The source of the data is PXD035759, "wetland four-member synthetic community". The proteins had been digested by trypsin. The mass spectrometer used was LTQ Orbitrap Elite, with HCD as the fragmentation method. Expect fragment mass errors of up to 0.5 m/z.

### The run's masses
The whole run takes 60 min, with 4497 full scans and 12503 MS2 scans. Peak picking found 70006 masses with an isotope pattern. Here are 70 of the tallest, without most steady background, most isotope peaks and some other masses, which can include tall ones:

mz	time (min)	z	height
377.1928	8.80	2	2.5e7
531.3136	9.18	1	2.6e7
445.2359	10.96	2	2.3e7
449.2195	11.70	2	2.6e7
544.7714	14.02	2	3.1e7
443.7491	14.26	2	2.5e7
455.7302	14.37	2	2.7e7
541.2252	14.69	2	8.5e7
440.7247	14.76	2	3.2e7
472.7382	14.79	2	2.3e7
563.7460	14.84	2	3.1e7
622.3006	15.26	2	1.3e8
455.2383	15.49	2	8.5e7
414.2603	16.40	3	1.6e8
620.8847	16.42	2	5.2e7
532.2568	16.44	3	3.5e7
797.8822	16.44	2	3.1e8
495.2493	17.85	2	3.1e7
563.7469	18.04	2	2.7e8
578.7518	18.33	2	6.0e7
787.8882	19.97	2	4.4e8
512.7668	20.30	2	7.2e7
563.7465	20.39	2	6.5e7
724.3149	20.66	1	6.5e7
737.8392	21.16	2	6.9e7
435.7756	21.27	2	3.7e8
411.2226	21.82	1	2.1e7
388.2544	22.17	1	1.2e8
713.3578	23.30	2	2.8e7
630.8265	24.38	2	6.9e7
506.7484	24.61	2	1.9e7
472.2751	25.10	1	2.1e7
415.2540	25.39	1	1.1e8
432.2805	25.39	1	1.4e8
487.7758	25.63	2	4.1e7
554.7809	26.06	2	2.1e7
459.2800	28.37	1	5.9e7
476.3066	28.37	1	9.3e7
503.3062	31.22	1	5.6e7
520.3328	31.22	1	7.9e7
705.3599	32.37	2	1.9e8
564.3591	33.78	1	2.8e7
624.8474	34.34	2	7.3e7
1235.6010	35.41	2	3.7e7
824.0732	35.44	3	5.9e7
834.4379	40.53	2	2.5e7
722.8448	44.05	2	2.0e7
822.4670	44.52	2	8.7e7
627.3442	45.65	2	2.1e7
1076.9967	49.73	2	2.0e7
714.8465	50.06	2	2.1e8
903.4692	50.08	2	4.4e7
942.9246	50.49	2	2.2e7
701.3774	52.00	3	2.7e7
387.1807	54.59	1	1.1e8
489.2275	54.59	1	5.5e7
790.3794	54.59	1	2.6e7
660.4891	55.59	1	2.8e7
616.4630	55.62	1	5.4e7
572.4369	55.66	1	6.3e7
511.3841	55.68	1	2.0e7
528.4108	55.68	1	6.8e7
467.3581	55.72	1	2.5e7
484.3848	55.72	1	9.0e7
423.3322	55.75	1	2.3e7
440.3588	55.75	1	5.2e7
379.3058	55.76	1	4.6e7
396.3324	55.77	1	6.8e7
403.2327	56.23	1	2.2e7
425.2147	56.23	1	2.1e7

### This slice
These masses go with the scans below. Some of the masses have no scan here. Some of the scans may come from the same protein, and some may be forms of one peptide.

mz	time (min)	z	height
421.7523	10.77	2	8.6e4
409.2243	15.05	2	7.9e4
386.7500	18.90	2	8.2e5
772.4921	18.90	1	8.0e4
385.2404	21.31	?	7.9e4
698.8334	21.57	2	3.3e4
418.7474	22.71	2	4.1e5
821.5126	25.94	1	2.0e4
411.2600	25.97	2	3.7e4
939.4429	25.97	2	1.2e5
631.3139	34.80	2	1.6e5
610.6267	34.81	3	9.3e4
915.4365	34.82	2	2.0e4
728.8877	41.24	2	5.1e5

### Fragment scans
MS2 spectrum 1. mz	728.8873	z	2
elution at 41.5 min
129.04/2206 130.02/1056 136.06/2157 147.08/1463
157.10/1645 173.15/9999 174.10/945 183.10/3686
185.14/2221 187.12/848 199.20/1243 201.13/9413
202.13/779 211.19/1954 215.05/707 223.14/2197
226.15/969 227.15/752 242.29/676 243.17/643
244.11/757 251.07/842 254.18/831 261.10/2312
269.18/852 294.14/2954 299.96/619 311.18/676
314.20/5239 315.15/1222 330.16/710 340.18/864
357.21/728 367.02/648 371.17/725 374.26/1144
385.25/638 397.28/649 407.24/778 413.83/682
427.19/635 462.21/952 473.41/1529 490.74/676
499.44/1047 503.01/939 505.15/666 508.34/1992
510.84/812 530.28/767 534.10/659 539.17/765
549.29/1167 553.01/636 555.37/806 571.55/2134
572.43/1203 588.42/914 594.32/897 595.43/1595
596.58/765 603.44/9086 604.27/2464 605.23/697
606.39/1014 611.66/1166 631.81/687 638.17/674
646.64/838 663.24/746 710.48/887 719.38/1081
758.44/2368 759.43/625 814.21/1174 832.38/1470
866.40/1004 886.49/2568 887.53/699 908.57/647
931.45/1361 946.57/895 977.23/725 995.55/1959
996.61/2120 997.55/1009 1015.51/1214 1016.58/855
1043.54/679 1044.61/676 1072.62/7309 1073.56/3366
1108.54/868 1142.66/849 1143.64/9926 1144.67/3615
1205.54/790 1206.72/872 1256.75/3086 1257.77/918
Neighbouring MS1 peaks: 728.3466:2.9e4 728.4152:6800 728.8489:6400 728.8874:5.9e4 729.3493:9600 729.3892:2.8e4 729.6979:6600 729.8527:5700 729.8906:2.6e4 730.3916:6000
Candidates, best first:
#1 SIIAGEQYSTIFK | 99%
Labelled peaks:
* 147.08 = y1
* 294.14 = y2
* 407.24 = y3
* 508.34 = y4
* 595.43 = y5
* 758.44 = y6
* 886.49 = y7
* 1015.51 = y8
* 1072.62 = y9
* 1143.64 = y10
* 1256.75 = y11
* 201.13 = b2
* 314.20 = b3
* 385.25 = b4
* 129.04 = y1-H2O
* 183.10 = b2-H2O
* 931.45 = b9-H2O
* 173.15 = a2
* 357.21 = a4
* 136.06 = imm(Y)
* 596.58 = y5 isotope
* 759.43 = y6 isotope
* 887.53 = y7 isotope
* 1016.58 = y8 isotope
* 1073.56 = y9 isotope
* 1144.67 = y10 isotope
* 1257.77 = y11 isotope

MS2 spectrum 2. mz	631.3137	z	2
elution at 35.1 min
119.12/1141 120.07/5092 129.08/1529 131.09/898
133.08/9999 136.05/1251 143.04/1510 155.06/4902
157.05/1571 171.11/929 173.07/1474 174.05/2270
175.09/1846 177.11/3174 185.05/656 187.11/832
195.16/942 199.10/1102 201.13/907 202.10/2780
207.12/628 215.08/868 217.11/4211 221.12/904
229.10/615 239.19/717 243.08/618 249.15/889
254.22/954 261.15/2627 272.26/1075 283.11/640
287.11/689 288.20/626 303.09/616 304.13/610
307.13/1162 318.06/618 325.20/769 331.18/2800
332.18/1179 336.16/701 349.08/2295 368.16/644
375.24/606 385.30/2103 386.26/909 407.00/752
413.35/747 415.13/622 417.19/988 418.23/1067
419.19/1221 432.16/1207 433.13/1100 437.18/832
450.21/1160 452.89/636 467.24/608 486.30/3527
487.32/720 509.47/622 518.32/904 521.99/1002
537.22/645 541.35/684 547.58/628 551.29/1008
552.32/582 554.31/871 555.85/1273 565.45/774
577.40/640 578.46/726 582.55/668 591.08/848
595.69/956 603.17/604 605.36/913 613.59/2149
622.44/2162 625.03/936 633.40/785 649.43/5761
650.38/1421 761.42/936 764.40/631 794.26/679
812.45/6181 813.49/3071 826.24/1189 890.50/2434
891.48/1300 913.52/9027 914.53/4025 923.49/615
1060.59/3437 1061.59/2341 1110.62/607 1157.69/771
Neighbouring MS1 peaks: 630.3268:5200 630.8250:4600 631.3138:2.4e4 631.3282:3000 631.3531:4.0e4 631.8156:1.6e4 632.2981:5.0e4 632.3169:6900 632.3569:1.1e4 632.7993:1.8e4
Candidates, best first:
#1 NSFTYYTPLR | 99%
Labelled peaks:
* 288.20 = y2
* 385.30 = y3
* 486.30 = y4
* 649.43 = y5
* 325.20 = y5^2+
* 812.45 = y6
* 913.52 = y7
* 1060.59 = y8
* 202.10 = b2
* 349.08 = b3
* 450.21 = b4
* 157.05 = y1-H2O
* 368.16 = y3-NH3
* 185.05 = b2-NH3
* 331.18 = b3-H2O
* 432.16 = b4-H2O
* 174.05 = a2
* 622.44 = precursor-H2O^2+
* 120.07 = imm(F)
* 136.05 = imm(Y)
* 487.32 = y4 isotope
* 650.38 = y5 isotope
* 813.49 = y6 isotope
* 914.53 = y7 isotope
* 1061.59 = y8 isotope

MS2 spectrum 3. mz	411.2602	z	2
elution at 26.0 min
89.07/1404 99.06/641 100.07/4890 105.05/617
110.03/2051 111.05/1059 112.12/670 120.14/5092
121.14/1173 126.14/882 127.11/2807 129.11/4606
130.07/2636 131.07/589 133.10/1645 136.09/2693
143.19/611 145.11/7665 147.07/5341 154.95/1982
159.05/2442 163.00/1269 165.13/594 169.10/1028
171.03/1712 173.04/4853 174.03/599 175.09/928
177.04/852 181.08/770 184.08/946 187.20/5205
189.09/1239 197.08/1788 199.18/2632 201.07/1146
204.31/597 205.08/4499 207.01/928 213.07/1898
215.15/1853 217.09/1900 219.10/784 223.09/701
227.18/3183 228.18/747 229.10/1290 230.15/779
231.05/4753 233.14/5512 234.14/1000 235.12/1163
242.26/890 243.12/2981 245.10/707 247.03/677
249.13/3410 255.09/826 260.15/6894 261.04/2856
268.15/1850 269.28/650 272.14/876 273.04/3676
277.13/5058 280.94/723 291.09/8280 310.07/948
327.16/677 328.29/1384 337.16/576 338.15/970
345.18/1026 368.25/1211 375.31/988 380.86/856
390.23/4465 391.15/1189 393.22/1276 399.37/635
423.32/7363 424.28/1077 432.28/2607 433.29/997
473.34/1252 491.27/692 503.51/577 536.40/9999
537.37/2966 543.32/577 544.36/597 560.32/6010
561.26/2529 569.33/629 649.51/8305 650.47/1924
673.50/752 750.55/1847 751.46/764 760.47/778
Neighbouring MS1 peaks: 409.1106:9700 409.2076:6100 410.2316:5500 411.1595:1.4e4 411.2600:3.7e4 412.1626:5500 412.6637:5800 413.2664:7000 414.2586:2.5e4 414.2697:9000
Candidates, best first:
#1 ATILYIK | 99%
Labelled peaks:
* 147.07 = y1
* 260.15 = y2
* 423.32 = y3
* 536.40 = y4
* 649.51 = y5
* 750.55 = y6
* 173.04 = b2
* 399.37 = b4
* 129.11 = y1-H2O
* 243.12 = y2-NH3
* 268.15 = b3-H2O
* 544.36 = b5-H2O
* 145.11 = a2
* 136.09 = imm(Y)
* 424.28 = y3 isotope
* 537.37 = y4 isotope
* 650.47 = y5 isotope
* 751.46 = y6 isotope

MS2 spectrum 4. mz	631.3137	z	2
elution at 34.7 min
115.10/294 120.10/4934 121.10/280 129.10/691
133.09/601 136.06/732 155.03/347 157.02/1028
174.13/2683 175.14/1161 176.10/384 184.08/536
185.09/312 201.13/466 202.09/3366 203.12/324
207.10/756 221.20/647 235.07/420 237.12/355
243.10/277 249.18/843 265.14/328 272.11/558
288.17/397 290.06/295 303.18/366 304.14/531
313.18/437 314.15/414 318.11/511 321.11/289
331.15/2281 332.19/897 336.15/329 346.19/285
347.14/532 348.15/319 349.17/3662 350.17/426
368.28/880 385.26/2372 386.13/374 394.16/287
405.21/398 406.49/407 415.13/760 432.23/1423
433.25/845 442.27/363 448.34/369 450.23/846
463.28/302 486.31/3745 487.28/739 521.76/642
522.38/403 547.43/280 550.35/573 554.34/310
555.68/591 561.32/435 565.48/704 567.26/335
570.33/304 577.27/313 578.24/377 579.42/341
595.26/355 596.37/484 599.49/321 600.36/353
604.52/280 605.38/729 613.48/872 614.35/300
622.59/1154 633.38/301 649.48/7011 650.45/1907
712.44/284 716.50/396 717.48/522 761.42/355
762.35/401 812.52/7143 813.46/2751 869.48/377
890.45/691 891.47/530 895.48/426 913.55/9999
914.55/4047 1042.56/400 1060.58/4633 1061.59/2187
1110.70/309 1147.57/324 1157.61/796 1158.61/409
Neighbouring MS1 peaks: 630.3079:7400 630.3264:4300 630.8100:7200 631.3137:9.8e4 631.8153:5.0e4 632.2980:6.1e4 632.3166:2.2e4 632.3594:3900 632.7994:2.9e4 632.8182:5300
Same precursor as scan 2 and at about the same time. Recurring here: that scan's b4, y2, y3, y4, y5, y6, y7 and y8.
Candidates, best first:
#1 NSFTYYTPLR | 99%
Labelled peaks:
* 175.14 = y1
* 288.17 = y2
* 385.26 = y3
* 486.31 = y4
* 649.48 = y5
* 812.52 = y6
* 913.55 = y7
* 1060.58 = y8
* 1147.57 = y9
* 202.09 = b2
* 349.17 = b3
* 450.23 = b4
* 613.48 = b5
* 368.28 = y3-NH3
* 895.48 = y7-H2O
* 1042.56 = y8-H2O
* 184.08 = b2-H2O
* 331.15 = b3-H2O
* 432.23 = b4-H2O
* 595.26 = b5-H2O
* 174.13 = a2
* 321.11 = a3
* 622.59 = precursor-H2O^2+
* 120.10 = imm(F)
* 136.06 = imm(Y)
* 350.17 = b3 isotope
* 386.13 = y3 isotope
* 487.28 = y4 isotope
* 614.35 = b5 isotope
* 650.45 = y5 isotope
* 813.46 = y6 isotope
* 914.55 = y7 isotope
* 1061.59 = y8 isotope

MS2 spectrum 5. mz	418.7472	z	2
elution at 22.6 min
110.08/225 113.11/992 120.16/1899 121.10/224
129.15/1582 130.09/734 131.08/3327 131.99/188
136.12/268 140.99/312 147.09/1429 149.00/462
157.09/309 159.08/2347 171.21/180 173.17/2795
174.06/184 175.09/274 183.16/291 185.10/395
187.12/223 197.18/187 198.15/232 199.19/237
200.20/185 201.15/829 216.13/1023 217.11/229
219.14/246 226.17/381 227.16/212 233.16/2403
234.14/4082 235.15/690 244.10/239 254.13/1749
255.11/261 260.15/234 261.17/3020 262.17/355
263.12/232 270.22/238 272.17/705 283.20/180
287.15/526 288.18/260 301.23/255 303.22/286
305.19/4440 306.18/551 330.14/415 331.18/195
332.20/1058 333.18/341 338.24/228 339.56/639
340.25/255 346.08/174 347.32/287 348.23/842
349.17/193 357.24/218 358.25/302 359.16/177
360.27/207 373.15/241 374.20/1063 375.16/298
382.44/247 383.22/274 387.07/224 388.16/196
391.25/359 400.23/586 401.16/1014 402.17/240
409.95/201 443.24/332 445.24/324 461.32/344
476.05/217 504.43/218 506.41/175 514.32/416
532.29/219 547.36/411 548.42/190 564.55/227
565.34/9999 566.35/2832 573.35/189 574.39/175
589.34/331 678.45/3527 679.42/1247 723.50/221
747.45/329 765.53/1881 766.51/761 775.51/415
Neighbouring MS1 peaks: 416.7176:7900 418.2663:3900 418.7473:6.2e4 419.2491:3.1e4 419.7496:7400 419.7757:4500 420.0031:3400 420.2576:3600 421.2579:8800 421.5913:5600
Candidates, best first:
#1 ASIFLASK | 99%
Labelled peaks:
* 147.09 = y1
* 234.14 = y2
* 305.19 = y3
* 565.34 = y5
* 678.45 = y6
* 765.53 = y7
* 159.08 = b2
* 272.17 = b3
* 532.29 = b5
* 129.15 = y1-H2O
* 216.13 = y2-H2O
* 287.15 = y3-H2O
* 400.23 = y4-H2O
* 547.36 = y5-H2O
* 747.45 = y7-H2O
* 374.20 = y7-H2O^2+
* 140.99 = b2-H2O
* 254.13 = b3-H2O
* 514.32 = b5-H2O
* 131.08 = a2
* 244.10 = a3
* 401.16 = b4-H2O or y4-NH3
* 120.16 = imm(F)
* 548.42 = y5-H2O isotope
* 566.35 = y5 isotope
* 679.42 = y6 isotope
* 766.51 = y7 isotope

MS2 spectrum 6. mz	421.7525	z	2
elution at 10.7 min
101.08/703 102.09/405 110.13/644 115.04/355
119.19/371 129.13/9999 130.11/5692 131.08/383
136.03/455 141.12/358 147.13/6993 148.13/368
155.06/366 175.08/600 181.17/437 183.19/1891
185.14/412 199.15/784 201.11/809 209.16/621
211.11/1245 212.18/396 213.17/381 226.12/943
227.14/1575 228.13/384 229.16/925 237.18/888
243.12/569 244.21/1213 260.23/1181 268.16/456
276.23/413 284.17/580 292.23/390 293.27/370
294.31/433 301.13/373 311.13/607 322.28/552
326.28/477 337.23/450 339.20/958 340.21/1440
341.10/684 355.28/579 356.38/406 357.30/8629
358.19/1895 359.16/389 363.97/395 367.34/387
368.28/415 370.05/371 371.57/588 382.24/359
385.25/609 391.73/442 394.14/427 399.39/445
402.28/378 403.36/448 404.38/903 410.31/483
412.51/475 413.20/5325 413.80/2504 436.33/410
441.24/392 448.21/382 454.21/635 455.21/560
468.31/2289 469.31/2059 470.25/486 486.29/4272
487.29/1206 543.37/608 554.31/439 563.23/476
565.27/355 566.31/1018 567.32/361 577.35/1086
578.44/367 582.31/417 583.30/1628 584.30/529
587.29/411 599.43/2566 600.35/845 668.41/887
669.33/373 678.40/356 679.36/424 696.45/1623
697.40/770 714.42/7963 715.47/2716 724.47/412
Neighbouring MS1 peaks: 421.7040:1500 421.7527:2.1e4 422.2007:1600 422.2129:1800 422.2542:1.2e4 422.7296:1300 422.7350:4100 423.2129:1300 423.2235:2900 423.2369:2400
Candidates, best first:
#1 KDIEPIK | 99%
Labelled peaks:
* 147.13 = y1
* 260.23 = y2
* 357.30 = y3
* 486.29 = y4
* 599.43 = y5
* 714.42 = y6
* 244.21 = b2
* 583.30 = b5
* 696.45 = b6
* 129.13 = y1-H2O
* 226.12 = b2-H2O
* 227.14 = b2-NH3
* 339.20 = b3-H2O
* 566.31 = b5-NH3
* 678.40 = b6-H2O
* 679.36 = b6-NH3
* 668.41 = a6
* 340.21 = b3-NH3 or y3-NH3
* 468.31 = b4-H2O or y4-H2O
* 413.20 = precursor-H2O^2+
* 358.19 = y3 isotope
* 487.29 = y4 isotope
* 567.32 = b5-NH3 isotope
* 584.30 = b5 isotope
* 600.35 = y5 isotope
* 715.47 = y6 isotope

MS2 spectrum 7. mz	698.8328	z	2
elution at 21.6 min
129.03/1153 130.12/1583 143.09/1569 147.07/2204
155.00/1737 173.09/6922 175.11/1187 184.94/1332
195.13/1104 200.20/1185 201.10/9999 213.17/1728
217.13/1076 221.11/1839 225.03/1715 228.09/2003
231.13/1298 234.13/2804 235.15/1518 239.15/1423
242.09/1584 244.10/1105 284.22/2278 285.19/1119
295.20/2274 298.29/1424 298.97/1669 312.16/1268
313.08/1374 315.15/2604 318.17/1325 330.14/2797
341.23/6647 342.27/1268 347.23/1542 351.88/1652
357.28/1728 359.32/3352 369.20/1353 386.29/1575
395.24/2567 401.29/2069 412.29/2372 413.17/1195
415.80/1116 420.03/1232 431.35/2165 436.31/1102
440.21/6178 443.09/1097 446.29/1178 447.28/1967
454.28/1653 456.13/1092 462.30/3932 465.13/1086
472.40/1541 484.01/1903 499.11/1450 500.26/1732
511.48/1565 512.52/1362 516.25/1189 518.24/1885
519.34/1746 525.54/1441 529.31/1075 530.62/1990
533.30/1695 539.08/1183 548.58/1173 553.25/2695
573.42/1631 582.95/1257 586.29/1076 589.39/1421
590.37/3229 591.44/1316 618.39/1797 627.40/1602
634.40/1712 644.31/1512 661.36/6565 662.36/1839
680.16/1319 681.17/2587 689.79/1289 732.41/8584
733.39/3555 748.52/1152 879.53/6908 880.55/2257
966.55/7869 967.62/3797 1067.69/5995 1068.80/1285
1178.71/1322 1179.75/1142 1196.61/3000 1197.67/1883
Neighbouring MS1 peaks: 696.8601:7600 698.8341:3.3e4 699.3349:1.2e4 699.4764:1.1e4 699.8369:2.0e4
Candidates, best first:
#1 AQ(deam)ETSFAAQDISK | 98%
Labelled peaks:
* 147.07 = y1
* 234.13 = y2
* 347.23 = y3
* 462.30 = y4
* 590.37 = y5
* 661.36 = y6
* 732.41 = y7
* 879.53 = y8
* 440.21 = y8^2+
* 966.55 = y9
* 484.01 = y9^2+
* 1067.69 = y10
* 1196.61 = y11
* 201.10 = b2
* 330.14 = b3
* 518.24 = b5
* 130.12 = y1-NH3
* 217.13 = y2-NH3
* 312.16 = b3-H2O
* 313.08 = b3-NH3
* 500.26 = b5-H2O
* 173.09 = a2
* 431.35 = b4 or y8-H2O^2+
* 689.79 = precursor-H2O^2+
* 591.44 = y5 isotope
* 662.36 = y6 isotope
* 733.39 = y7 isotope
* 880.55 = y8 isotope
* 967.62 = y9 isotope
* 1068.80 = y10 isotope
* 1197.67 = y11 isotope

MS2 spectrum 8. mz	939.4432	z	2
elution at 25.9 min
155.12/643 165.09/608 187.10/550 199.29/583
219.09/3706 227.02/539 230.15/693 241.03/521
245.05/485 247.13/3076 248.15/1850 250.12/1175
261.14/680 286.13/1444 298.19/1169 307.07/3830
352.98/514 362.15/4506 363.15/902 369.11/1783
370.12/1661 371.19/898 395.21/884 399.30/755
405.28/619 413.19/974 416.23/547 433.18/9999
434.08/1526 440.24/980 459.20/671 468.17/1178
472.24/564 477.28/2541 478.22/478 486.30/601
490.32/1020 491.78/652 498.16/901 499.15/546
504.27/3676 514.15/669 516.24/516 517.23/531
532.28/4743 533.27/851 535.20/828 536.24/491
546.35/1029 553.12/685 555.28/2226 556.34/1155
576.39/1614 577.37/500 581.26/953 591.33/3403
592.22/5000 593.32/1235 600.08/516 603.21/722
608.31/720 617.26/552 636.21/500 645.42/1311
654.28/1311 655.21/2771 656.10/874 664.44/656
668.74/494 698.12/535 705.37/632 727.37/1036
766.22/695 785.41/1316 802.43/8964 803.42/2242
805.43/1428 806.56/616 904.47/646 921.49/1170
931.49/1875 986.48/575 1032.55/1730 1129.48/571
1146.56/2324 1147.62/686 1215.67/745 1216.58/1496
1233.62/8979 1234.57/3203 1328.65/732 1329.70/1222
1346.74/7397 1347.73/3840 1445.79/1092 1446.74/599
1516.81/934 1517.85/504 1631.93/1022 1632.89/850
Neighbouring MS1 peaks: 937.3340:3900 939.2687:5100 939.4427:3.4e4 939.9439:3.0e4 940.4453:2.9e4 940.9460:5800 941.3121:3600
Candidates, best first:
#1 M(ox)VDAVISNTEPEVNDTK | 99%
Labelled peaks:
* 248.15 = y2
* 477.28 = y4
* 576.39 = y5
* 705.37 = y6
* 802.43 = y7
* 931.49 = y8
* 1032.55 = y9
* 1146.56 = y10
* 1233.62 = y11
* 1346.74 = y12
* 1445.79 = y13
* 1516.81 = y14
* 1631.93 = y15
* 247.13 = b2
* 362.15 = b3
* 433.18 = b4
* 532.28 = b5
* 645.42 = b6
* 459.20 = y4-H2O
* 785.41 = y7-NH3
* 1129.48 = y10-NH3
* 1215.67 = y11-H2O
* 1216.58 = y11-NH3
* 608.31 = y11-H2O^2+
* 1328.65 = y12-H2O
* 1329.70 = y12-NH3
* 416.23 = b4-NH3
* 514.15 = b5-H2O
* 219.09 = a2
* 405.28 = a4
* 504.27 = a5
* 434.08 = b4 isotope
* 478.22 = y4 isotope
* 533.27 = b5 isotope
* 577.37 = y5 isotope
* 803.42 = y7 isotope
* 1147.62 = y10 isotope
* 1234.57 = y11 isotope
* 1347.73 = y12 isotope
* 1446.74 = y13 isotope
* 1517.85 = y14 isotope
* 1632.89 = y15 isotope

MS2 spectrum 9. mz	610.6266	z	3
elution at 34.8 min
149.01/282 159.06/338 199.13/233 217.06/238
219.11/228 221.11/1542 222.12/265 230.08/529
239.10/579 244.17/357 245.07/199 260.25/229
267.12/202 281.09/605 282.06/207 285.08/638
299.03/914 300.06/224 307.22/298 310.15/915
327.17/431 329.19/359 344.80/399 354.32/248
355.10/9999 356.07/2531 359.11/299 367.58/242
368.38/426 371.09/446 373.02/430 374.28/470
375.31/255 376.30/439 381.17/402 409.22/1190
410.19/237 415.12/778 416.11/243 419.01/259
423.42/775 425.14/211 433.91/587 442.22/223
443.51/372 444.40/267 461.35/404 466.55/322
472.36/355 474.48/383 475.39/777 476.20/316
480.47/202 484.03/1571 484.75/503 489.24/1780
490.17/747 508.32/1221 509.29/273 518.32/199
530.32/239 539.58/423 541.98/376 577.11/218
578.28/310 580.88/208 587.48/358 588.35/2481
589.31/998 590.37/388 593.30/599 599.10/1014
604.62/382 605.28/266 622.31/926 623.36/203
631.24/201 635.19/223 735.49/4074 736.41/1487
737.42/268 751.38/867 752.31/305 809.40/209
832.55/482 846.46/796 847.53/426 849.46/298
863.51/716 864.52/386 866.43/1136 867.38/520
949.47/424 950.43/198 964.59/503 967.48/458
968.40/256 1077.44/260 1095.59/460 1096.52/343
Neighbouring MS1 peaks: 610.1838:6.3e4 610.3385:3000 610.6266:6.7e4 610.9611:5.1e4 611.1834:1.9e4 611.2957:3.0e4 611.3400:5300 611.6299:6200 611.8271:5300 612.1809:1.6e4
Candidates, best first:
#1 GDHVVNEDTQFVDNIK | 99%
Labelled peaks:
* 260.25 = y2
* 374.28 = y3
* 489.24 = y4
* 588.35 = y5
* 735.49 = y6
* 863.51 = y7
* 964.59 = y8
* 310.15 = b3
* 409.22 = b4
* 508.32 = b5
* 622.31 = b6
* 751.38 = b7
* 866.43 = b8
* 967.48 = b9
* 484.03 = b9^2+
* 1095.59 = b10
* 410.19 = b4 isotope
* 490.17 = y4 isotope
* 509.29 = b5 isotope
* 589.31 = y5 isotope
* 623.36 = b6 isotope
* 736.41 = y6 isotope
* 752.31 = b7 isotope
* 864.52 = y7 isotope
* 867.38 = b8 isotope
* 968.40 = b9 isotope
* 1096.52 = b10 isotope

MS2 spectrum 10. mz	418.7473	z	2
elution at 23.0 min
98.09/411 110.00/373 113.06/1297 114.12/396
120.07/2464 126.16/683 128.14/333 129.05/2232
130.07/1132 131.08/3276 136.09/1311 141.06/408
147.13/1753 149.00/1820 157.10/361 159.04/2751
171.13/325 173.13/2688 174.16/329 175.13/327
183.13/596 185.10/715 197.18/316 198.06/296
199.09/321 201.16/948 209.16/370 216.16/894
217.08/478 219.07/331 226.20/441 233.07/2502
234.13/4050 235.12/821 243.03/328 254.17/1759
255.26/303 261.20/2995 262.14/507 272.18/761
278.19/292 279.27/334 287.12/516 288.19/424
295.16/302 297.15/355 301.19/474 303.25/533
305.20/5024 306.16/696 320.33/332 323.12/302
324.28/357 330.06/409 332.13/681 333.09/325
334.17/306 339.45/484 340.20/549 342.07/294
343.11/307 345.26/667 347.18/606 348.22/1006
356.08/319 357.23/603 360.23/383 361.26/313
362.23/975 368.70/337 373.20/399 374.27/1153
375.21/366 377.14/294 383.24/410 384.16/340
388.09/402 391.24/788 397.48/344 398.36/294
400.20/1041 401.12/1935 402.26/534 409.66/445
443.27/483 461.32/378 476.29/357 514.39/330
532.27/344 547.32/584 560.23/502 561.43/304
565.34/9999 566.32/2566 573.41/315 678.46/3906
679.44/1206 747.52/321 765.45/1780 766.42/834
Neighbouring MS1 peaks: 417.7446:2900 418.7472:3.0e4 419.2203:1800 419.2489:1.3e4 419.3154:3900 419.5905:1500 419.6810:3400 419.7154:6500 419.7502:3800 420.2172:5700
Same precursor as scan 5 and at about the same time. Shared peaks include that scan's b3, b5, y1, y2, y3, y5, y6 and y7.
Candidates, best first:
#1 ASIFLASK | 99%
Labelled peaks:
* 147.13 = y1
* 234.13 = y2
* 305.20 = y3
* 565.34 = y5
* 678.46 = y6
* 765.45 = y7
* 159.04 = b2
* 272.18 = b3
* 532.27 = b5
* 129.05 = y1-H2O
* 216.16 = y2-H2O
* 547.32 = y5-H2O
* 374.27 = y7-H2O^2+
* 141.06 = b2-H2O
* 254.17 = b3-H2O
* 514.39 = b5-H2O
* 131.08 = a2
* 120.07 = imm(F)
* 566.32 = y5 isotope
* 679.44 = y6 isotope
* 766.42 = y7 isotope

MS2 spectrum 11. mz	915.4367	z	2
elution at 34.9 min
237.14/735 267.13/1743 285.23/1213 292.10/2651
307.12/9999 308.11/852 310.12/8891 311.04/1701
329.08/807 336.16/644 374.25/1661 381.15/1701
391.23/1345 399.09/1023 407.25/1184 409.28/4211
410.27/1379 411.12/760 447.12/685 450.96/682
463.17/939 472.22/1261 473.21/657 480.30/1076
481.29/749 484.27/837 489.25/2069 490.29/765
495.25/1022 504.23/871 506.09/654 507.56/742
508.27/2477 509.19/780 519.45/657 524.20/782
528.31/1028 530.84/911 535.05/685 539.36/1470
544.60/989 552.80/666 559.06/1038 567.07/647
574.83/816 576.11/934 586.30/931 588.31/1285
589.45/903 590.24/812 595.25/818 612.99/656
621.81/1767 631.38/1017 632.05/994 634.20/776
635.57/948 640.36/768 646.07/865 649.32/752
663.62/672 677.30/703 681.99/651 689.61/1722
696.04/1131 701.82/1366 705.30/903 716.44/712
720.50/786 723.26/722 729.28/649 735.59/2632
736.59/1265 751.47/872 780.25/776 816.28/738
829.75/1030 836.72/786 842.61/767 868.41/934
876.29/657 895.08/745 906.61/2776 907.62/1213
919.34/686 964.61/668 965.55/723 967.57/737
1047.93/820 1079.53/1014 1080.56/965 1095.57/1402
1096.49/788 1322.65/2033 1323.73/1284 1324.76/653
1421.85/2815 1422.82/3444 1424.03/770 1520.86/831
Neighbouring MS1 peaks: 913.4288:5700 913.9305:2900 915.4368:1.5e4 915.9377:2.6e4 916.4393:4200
The same neutral mass as scan 9, in a different charge state and at about the same time. Recurring here: that scan's b7, b9, b9^2+, b10, y3, y4, y5 and y8.
Candidates, best first:
#1 GDHVVNEDTQFVDNIK | 99%
Labelled peaks:
* 374.25 = y3
* 489.25 = y4
* 588.31 = y5
* 964.61 = y8
* 1079.53 = y9
* 1322.65 = y11
* 1421.85 = y12
* 1520.86 = y13
* 310.12 = b3
* 409.28 = b4
* 508.27 = b5
* 751.47 = b7
* 967.57 = b9
* 484.27 = b9^2+
* 1095.57 = b10
* 621.81 = b11^2+
* 472.22 = y4-NH3
* 292.10 = b3-H2O
* 391.23 = b4-H2O
* 381.15 = a4
* 480.30 = a5
* 906.61 = precursor-H2O^2+
* 410.27 = b4 isotope
* 509.19 = b5 isotope
* 1096.49 = b10 isotope
* 1323.73 = y11 isotope

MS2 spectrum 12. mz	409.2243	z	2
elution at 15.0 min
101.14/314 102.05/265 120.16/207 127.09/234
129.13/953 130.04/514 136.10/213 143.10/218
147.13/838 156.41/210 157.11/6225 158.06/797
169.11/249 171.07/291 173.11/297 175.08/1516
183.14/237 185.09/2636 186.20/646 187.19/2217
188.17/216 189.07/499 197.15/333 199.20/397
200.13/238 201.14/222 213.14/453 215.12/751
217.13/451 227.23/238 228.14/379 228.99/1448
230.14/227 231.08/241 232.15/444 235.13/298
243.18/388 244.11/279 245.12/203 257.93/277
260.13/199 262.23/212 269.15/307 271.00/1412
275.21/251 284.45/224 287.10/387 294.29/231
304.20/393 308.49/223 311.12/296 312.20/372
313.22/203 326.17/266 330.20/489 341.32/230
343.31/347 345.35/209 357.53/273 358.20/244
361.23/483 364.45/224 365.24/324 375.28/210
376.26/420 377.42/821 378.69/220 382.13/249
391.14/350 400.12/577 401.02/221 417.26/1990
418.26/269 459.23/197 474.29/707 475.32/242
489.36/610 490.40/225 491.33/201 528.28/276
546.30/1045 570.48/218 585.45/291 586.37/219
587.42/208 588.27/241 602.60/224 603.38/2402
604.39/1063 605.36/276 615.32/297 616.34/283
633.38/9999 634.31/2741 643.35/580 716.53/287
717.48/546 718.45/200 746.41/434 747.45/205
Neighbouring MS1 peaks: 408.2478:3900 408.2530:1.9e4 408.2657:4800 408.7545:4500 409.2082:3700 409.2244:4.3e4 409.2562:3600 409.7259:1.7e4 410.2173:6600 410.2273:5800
Candidates, best first:
#1 ALSELER | 99%
Labelled peaks:
* 175.08 = y1
* 304.20 = y2
* 417.26 = y3
* 546.30 = y4
* 633.38 = y5
* 746.41 = y6
* 185.09 = b2
* 643.35 = b6
* 528.28 = y4-H2O
* 157.11 = a2
* 418.26 = y3 isotope
* 634.31 = y5 isotope
* 747.45 = y6 isotope

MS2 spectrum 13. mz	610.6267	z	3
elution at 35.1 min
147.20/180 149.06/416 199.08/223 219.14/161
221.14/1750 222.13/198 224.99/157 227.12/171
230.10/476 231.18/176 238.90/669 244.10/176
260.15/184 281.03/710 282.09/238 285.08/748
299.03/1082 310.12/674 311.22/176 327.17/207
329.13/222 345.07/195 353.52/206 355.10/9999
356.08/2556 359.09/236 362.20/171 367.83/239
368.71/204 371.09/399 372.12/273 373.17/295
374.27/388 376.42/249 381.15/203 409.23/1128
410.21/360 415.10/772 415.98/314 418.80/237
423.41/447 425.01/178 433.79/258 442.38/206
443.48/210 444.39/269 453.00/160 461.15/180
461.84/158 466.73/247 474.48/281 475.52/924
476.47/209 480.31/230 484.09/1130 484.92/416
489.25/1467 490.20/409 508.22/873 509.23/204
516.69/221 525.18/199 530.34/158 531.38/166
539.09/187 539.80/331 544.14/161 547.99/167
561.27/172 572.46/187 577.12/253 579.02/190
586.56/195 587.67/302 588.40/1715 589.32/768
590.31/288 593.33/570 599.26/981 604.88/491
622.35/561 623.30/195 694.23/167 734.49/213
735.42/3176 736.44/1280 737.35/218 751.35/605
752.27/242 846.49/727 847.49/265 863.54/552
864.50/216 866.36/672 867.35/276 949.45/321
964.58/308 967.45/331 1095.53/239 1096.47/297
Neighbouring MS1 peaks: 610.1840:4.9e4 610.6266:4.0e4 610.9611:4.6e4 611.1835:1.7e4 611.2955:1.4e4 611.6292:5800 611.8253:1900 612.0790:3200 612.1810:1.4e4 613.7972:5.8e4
Same precursor as scan 9 and at about the same time. Recurring here: that scan's b9^2+, b10, y3, y4, y5, y6, y7 and y8.
Candidates, best first:
#1 GDHVVNEDTQFVDNIK | 99%
Labelled peaks:
* 374.27 = y3
* 489.25 = y4
* 588.40 = y5
* 735.42 = y6
* 863.54 = y7
* 964.58 = y8
* 310.12 = b3
* 409.23 = b4
* 508.22 = b5
* 622.35 = b6
* 751.35 = b7
* 866.36 = b8
* 433.79 = b8^2+
* 967.45 = b9
* 484.09 = b9^2+
* 1095.53 = b10
* 846.49 = y7-NH3
* 949.45 = b9-H2O
* 475.52 = b9-H2O^2+ or b9-NH3^2+
* 410.21 = b4 isotope
* 509.23 = b5 isotope
* 589.32 = y5 isotope
* 623.30 = b6 isotope
* 736.44 = y6 isotope
* 752.27 = b7 isotope
* 847.49 = y7-NH3 isotope
* 864.50 = y7 isotope
* 867.35 = b8 isotope

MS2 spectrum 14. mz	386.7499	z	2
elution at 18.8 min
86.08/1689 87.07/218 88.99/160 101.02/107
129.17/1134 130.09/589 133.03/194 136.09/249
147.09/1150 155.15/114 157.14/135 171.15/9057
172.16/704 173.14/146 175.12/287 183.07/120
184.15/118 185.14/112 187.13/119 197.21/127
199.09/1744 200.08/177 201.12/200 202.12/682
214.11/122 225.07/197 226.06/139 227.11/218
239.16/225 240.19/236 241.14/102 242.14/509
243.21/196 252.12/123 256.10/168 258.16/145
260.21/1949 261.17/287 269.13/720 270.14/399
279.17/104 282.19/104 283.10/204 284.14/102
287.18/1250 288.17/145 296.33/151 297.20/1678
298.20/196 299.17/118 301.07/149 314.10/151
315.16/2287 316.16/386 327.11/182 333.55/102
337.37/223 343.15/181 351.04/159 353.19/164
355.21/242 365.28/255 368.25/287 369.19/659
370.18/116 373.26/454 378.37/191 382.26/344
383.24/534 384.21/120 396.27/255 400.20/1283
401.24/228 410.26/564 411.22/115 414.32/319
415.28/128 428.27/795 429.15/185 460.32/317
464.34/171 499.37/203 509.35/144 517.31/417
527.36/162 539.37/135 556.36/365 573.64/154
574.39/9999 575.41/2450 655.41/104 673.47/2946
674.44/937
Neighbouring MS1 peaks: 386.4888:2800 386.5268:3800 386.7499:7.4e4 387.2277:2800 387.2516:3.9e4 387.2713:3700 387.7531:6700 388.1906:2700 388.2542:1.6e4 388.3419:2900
Candidates, best first:
#1 VVGGSLLK | 99%
Labelled peaks:
* 147.09 = y1
* 260.21 = y2
* 373.26 = y3
* 460.32 = y4
* 517.31 = y5
* 574.39 = y6
* 673.47 = y7
* 199.09 = b2
* 400.20 = b5
* 129.17 = y1-H2O
* 242.14 = y2-H2O
* 355.21 = y3-H2O
* 499.37 = y5-H2O
* 556.36 = y6-H2O
* 382.26 = b5-H2O
* 171.15 = a2
* 86.08 = imm(L/I)
* 401.24 = b5 isotope
* 575.41 = y6 isotope
* 674.44 = y7 isotope

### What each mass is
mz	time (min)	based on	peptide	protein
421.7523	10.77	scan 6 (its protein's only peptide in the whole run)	KDIEPIK	Lipoprotein (B8I2C2) (rests on one peptide)
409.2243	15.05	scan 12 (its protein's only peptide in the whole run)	ALSELER	Transcriptional regulator, GntR family (B8I3C4) (rests on one peptide)
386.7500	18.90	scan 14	VVGGSLLK	Methyl-accepting chemotaxis sensory transducer (B8I594)
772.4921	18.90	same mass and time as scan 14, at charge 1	VVGGSLLK	Methyl-accepting chemotaxis sensory transducer (B8I594)
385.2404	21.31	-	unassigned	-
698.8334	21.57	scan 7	AQ(deam)ETSFAAQDISK	Methyl-accepting chemotaxis sensory transducer (B8I594)
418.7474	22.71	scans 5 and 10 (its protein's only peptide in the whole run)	ASIFLASK	dapB (rests on one peptide)
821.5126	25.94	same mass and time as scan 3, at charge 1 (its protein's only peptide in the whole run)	ATILYIK	azoR (rests on one peptide)
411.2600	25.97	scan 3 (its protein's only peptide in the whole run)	ATILYIK	azoR (rests on one peptide)
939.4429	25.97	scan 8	M(ox)VDAVISNTEPEVNDTK	Putative solute-binding component of ABC transporter (B8I712)
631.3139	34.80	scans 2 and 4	NSFTYYTPLR	Methyl-accepting chemotaxis sensory transducer (B8I594)
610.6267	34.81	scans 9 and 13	GDHVVNEDTQFVDNIK	Methyl-accepting chemotaxis sensory transducer (B8I594)
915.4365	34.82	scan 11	GDHVVNEDTQFVDNIK	Methyl-accepting chemotaxis sensory transducer (B8I594)
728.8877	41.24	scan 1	SIIAGEQYSTIFK	Putative solute-binding component of ABC transporter (B8I712)

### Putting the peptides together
- Scans 1 and 8: 2 peptides of Putative solute-binding component of ABC transporter (Ccel_2687, B8I712). These scans cover residues 279-291 and 303-319 of its 359 residues.
- Scans 2, 4, 7, 9, 11, 13 and 14: 4 peptides of Methyl-accepting chemotaxis sensory transducer (Ccel_0287, B8I594). These scans cover residues 63-86, 144-153 and 327-339 of its 564 residues.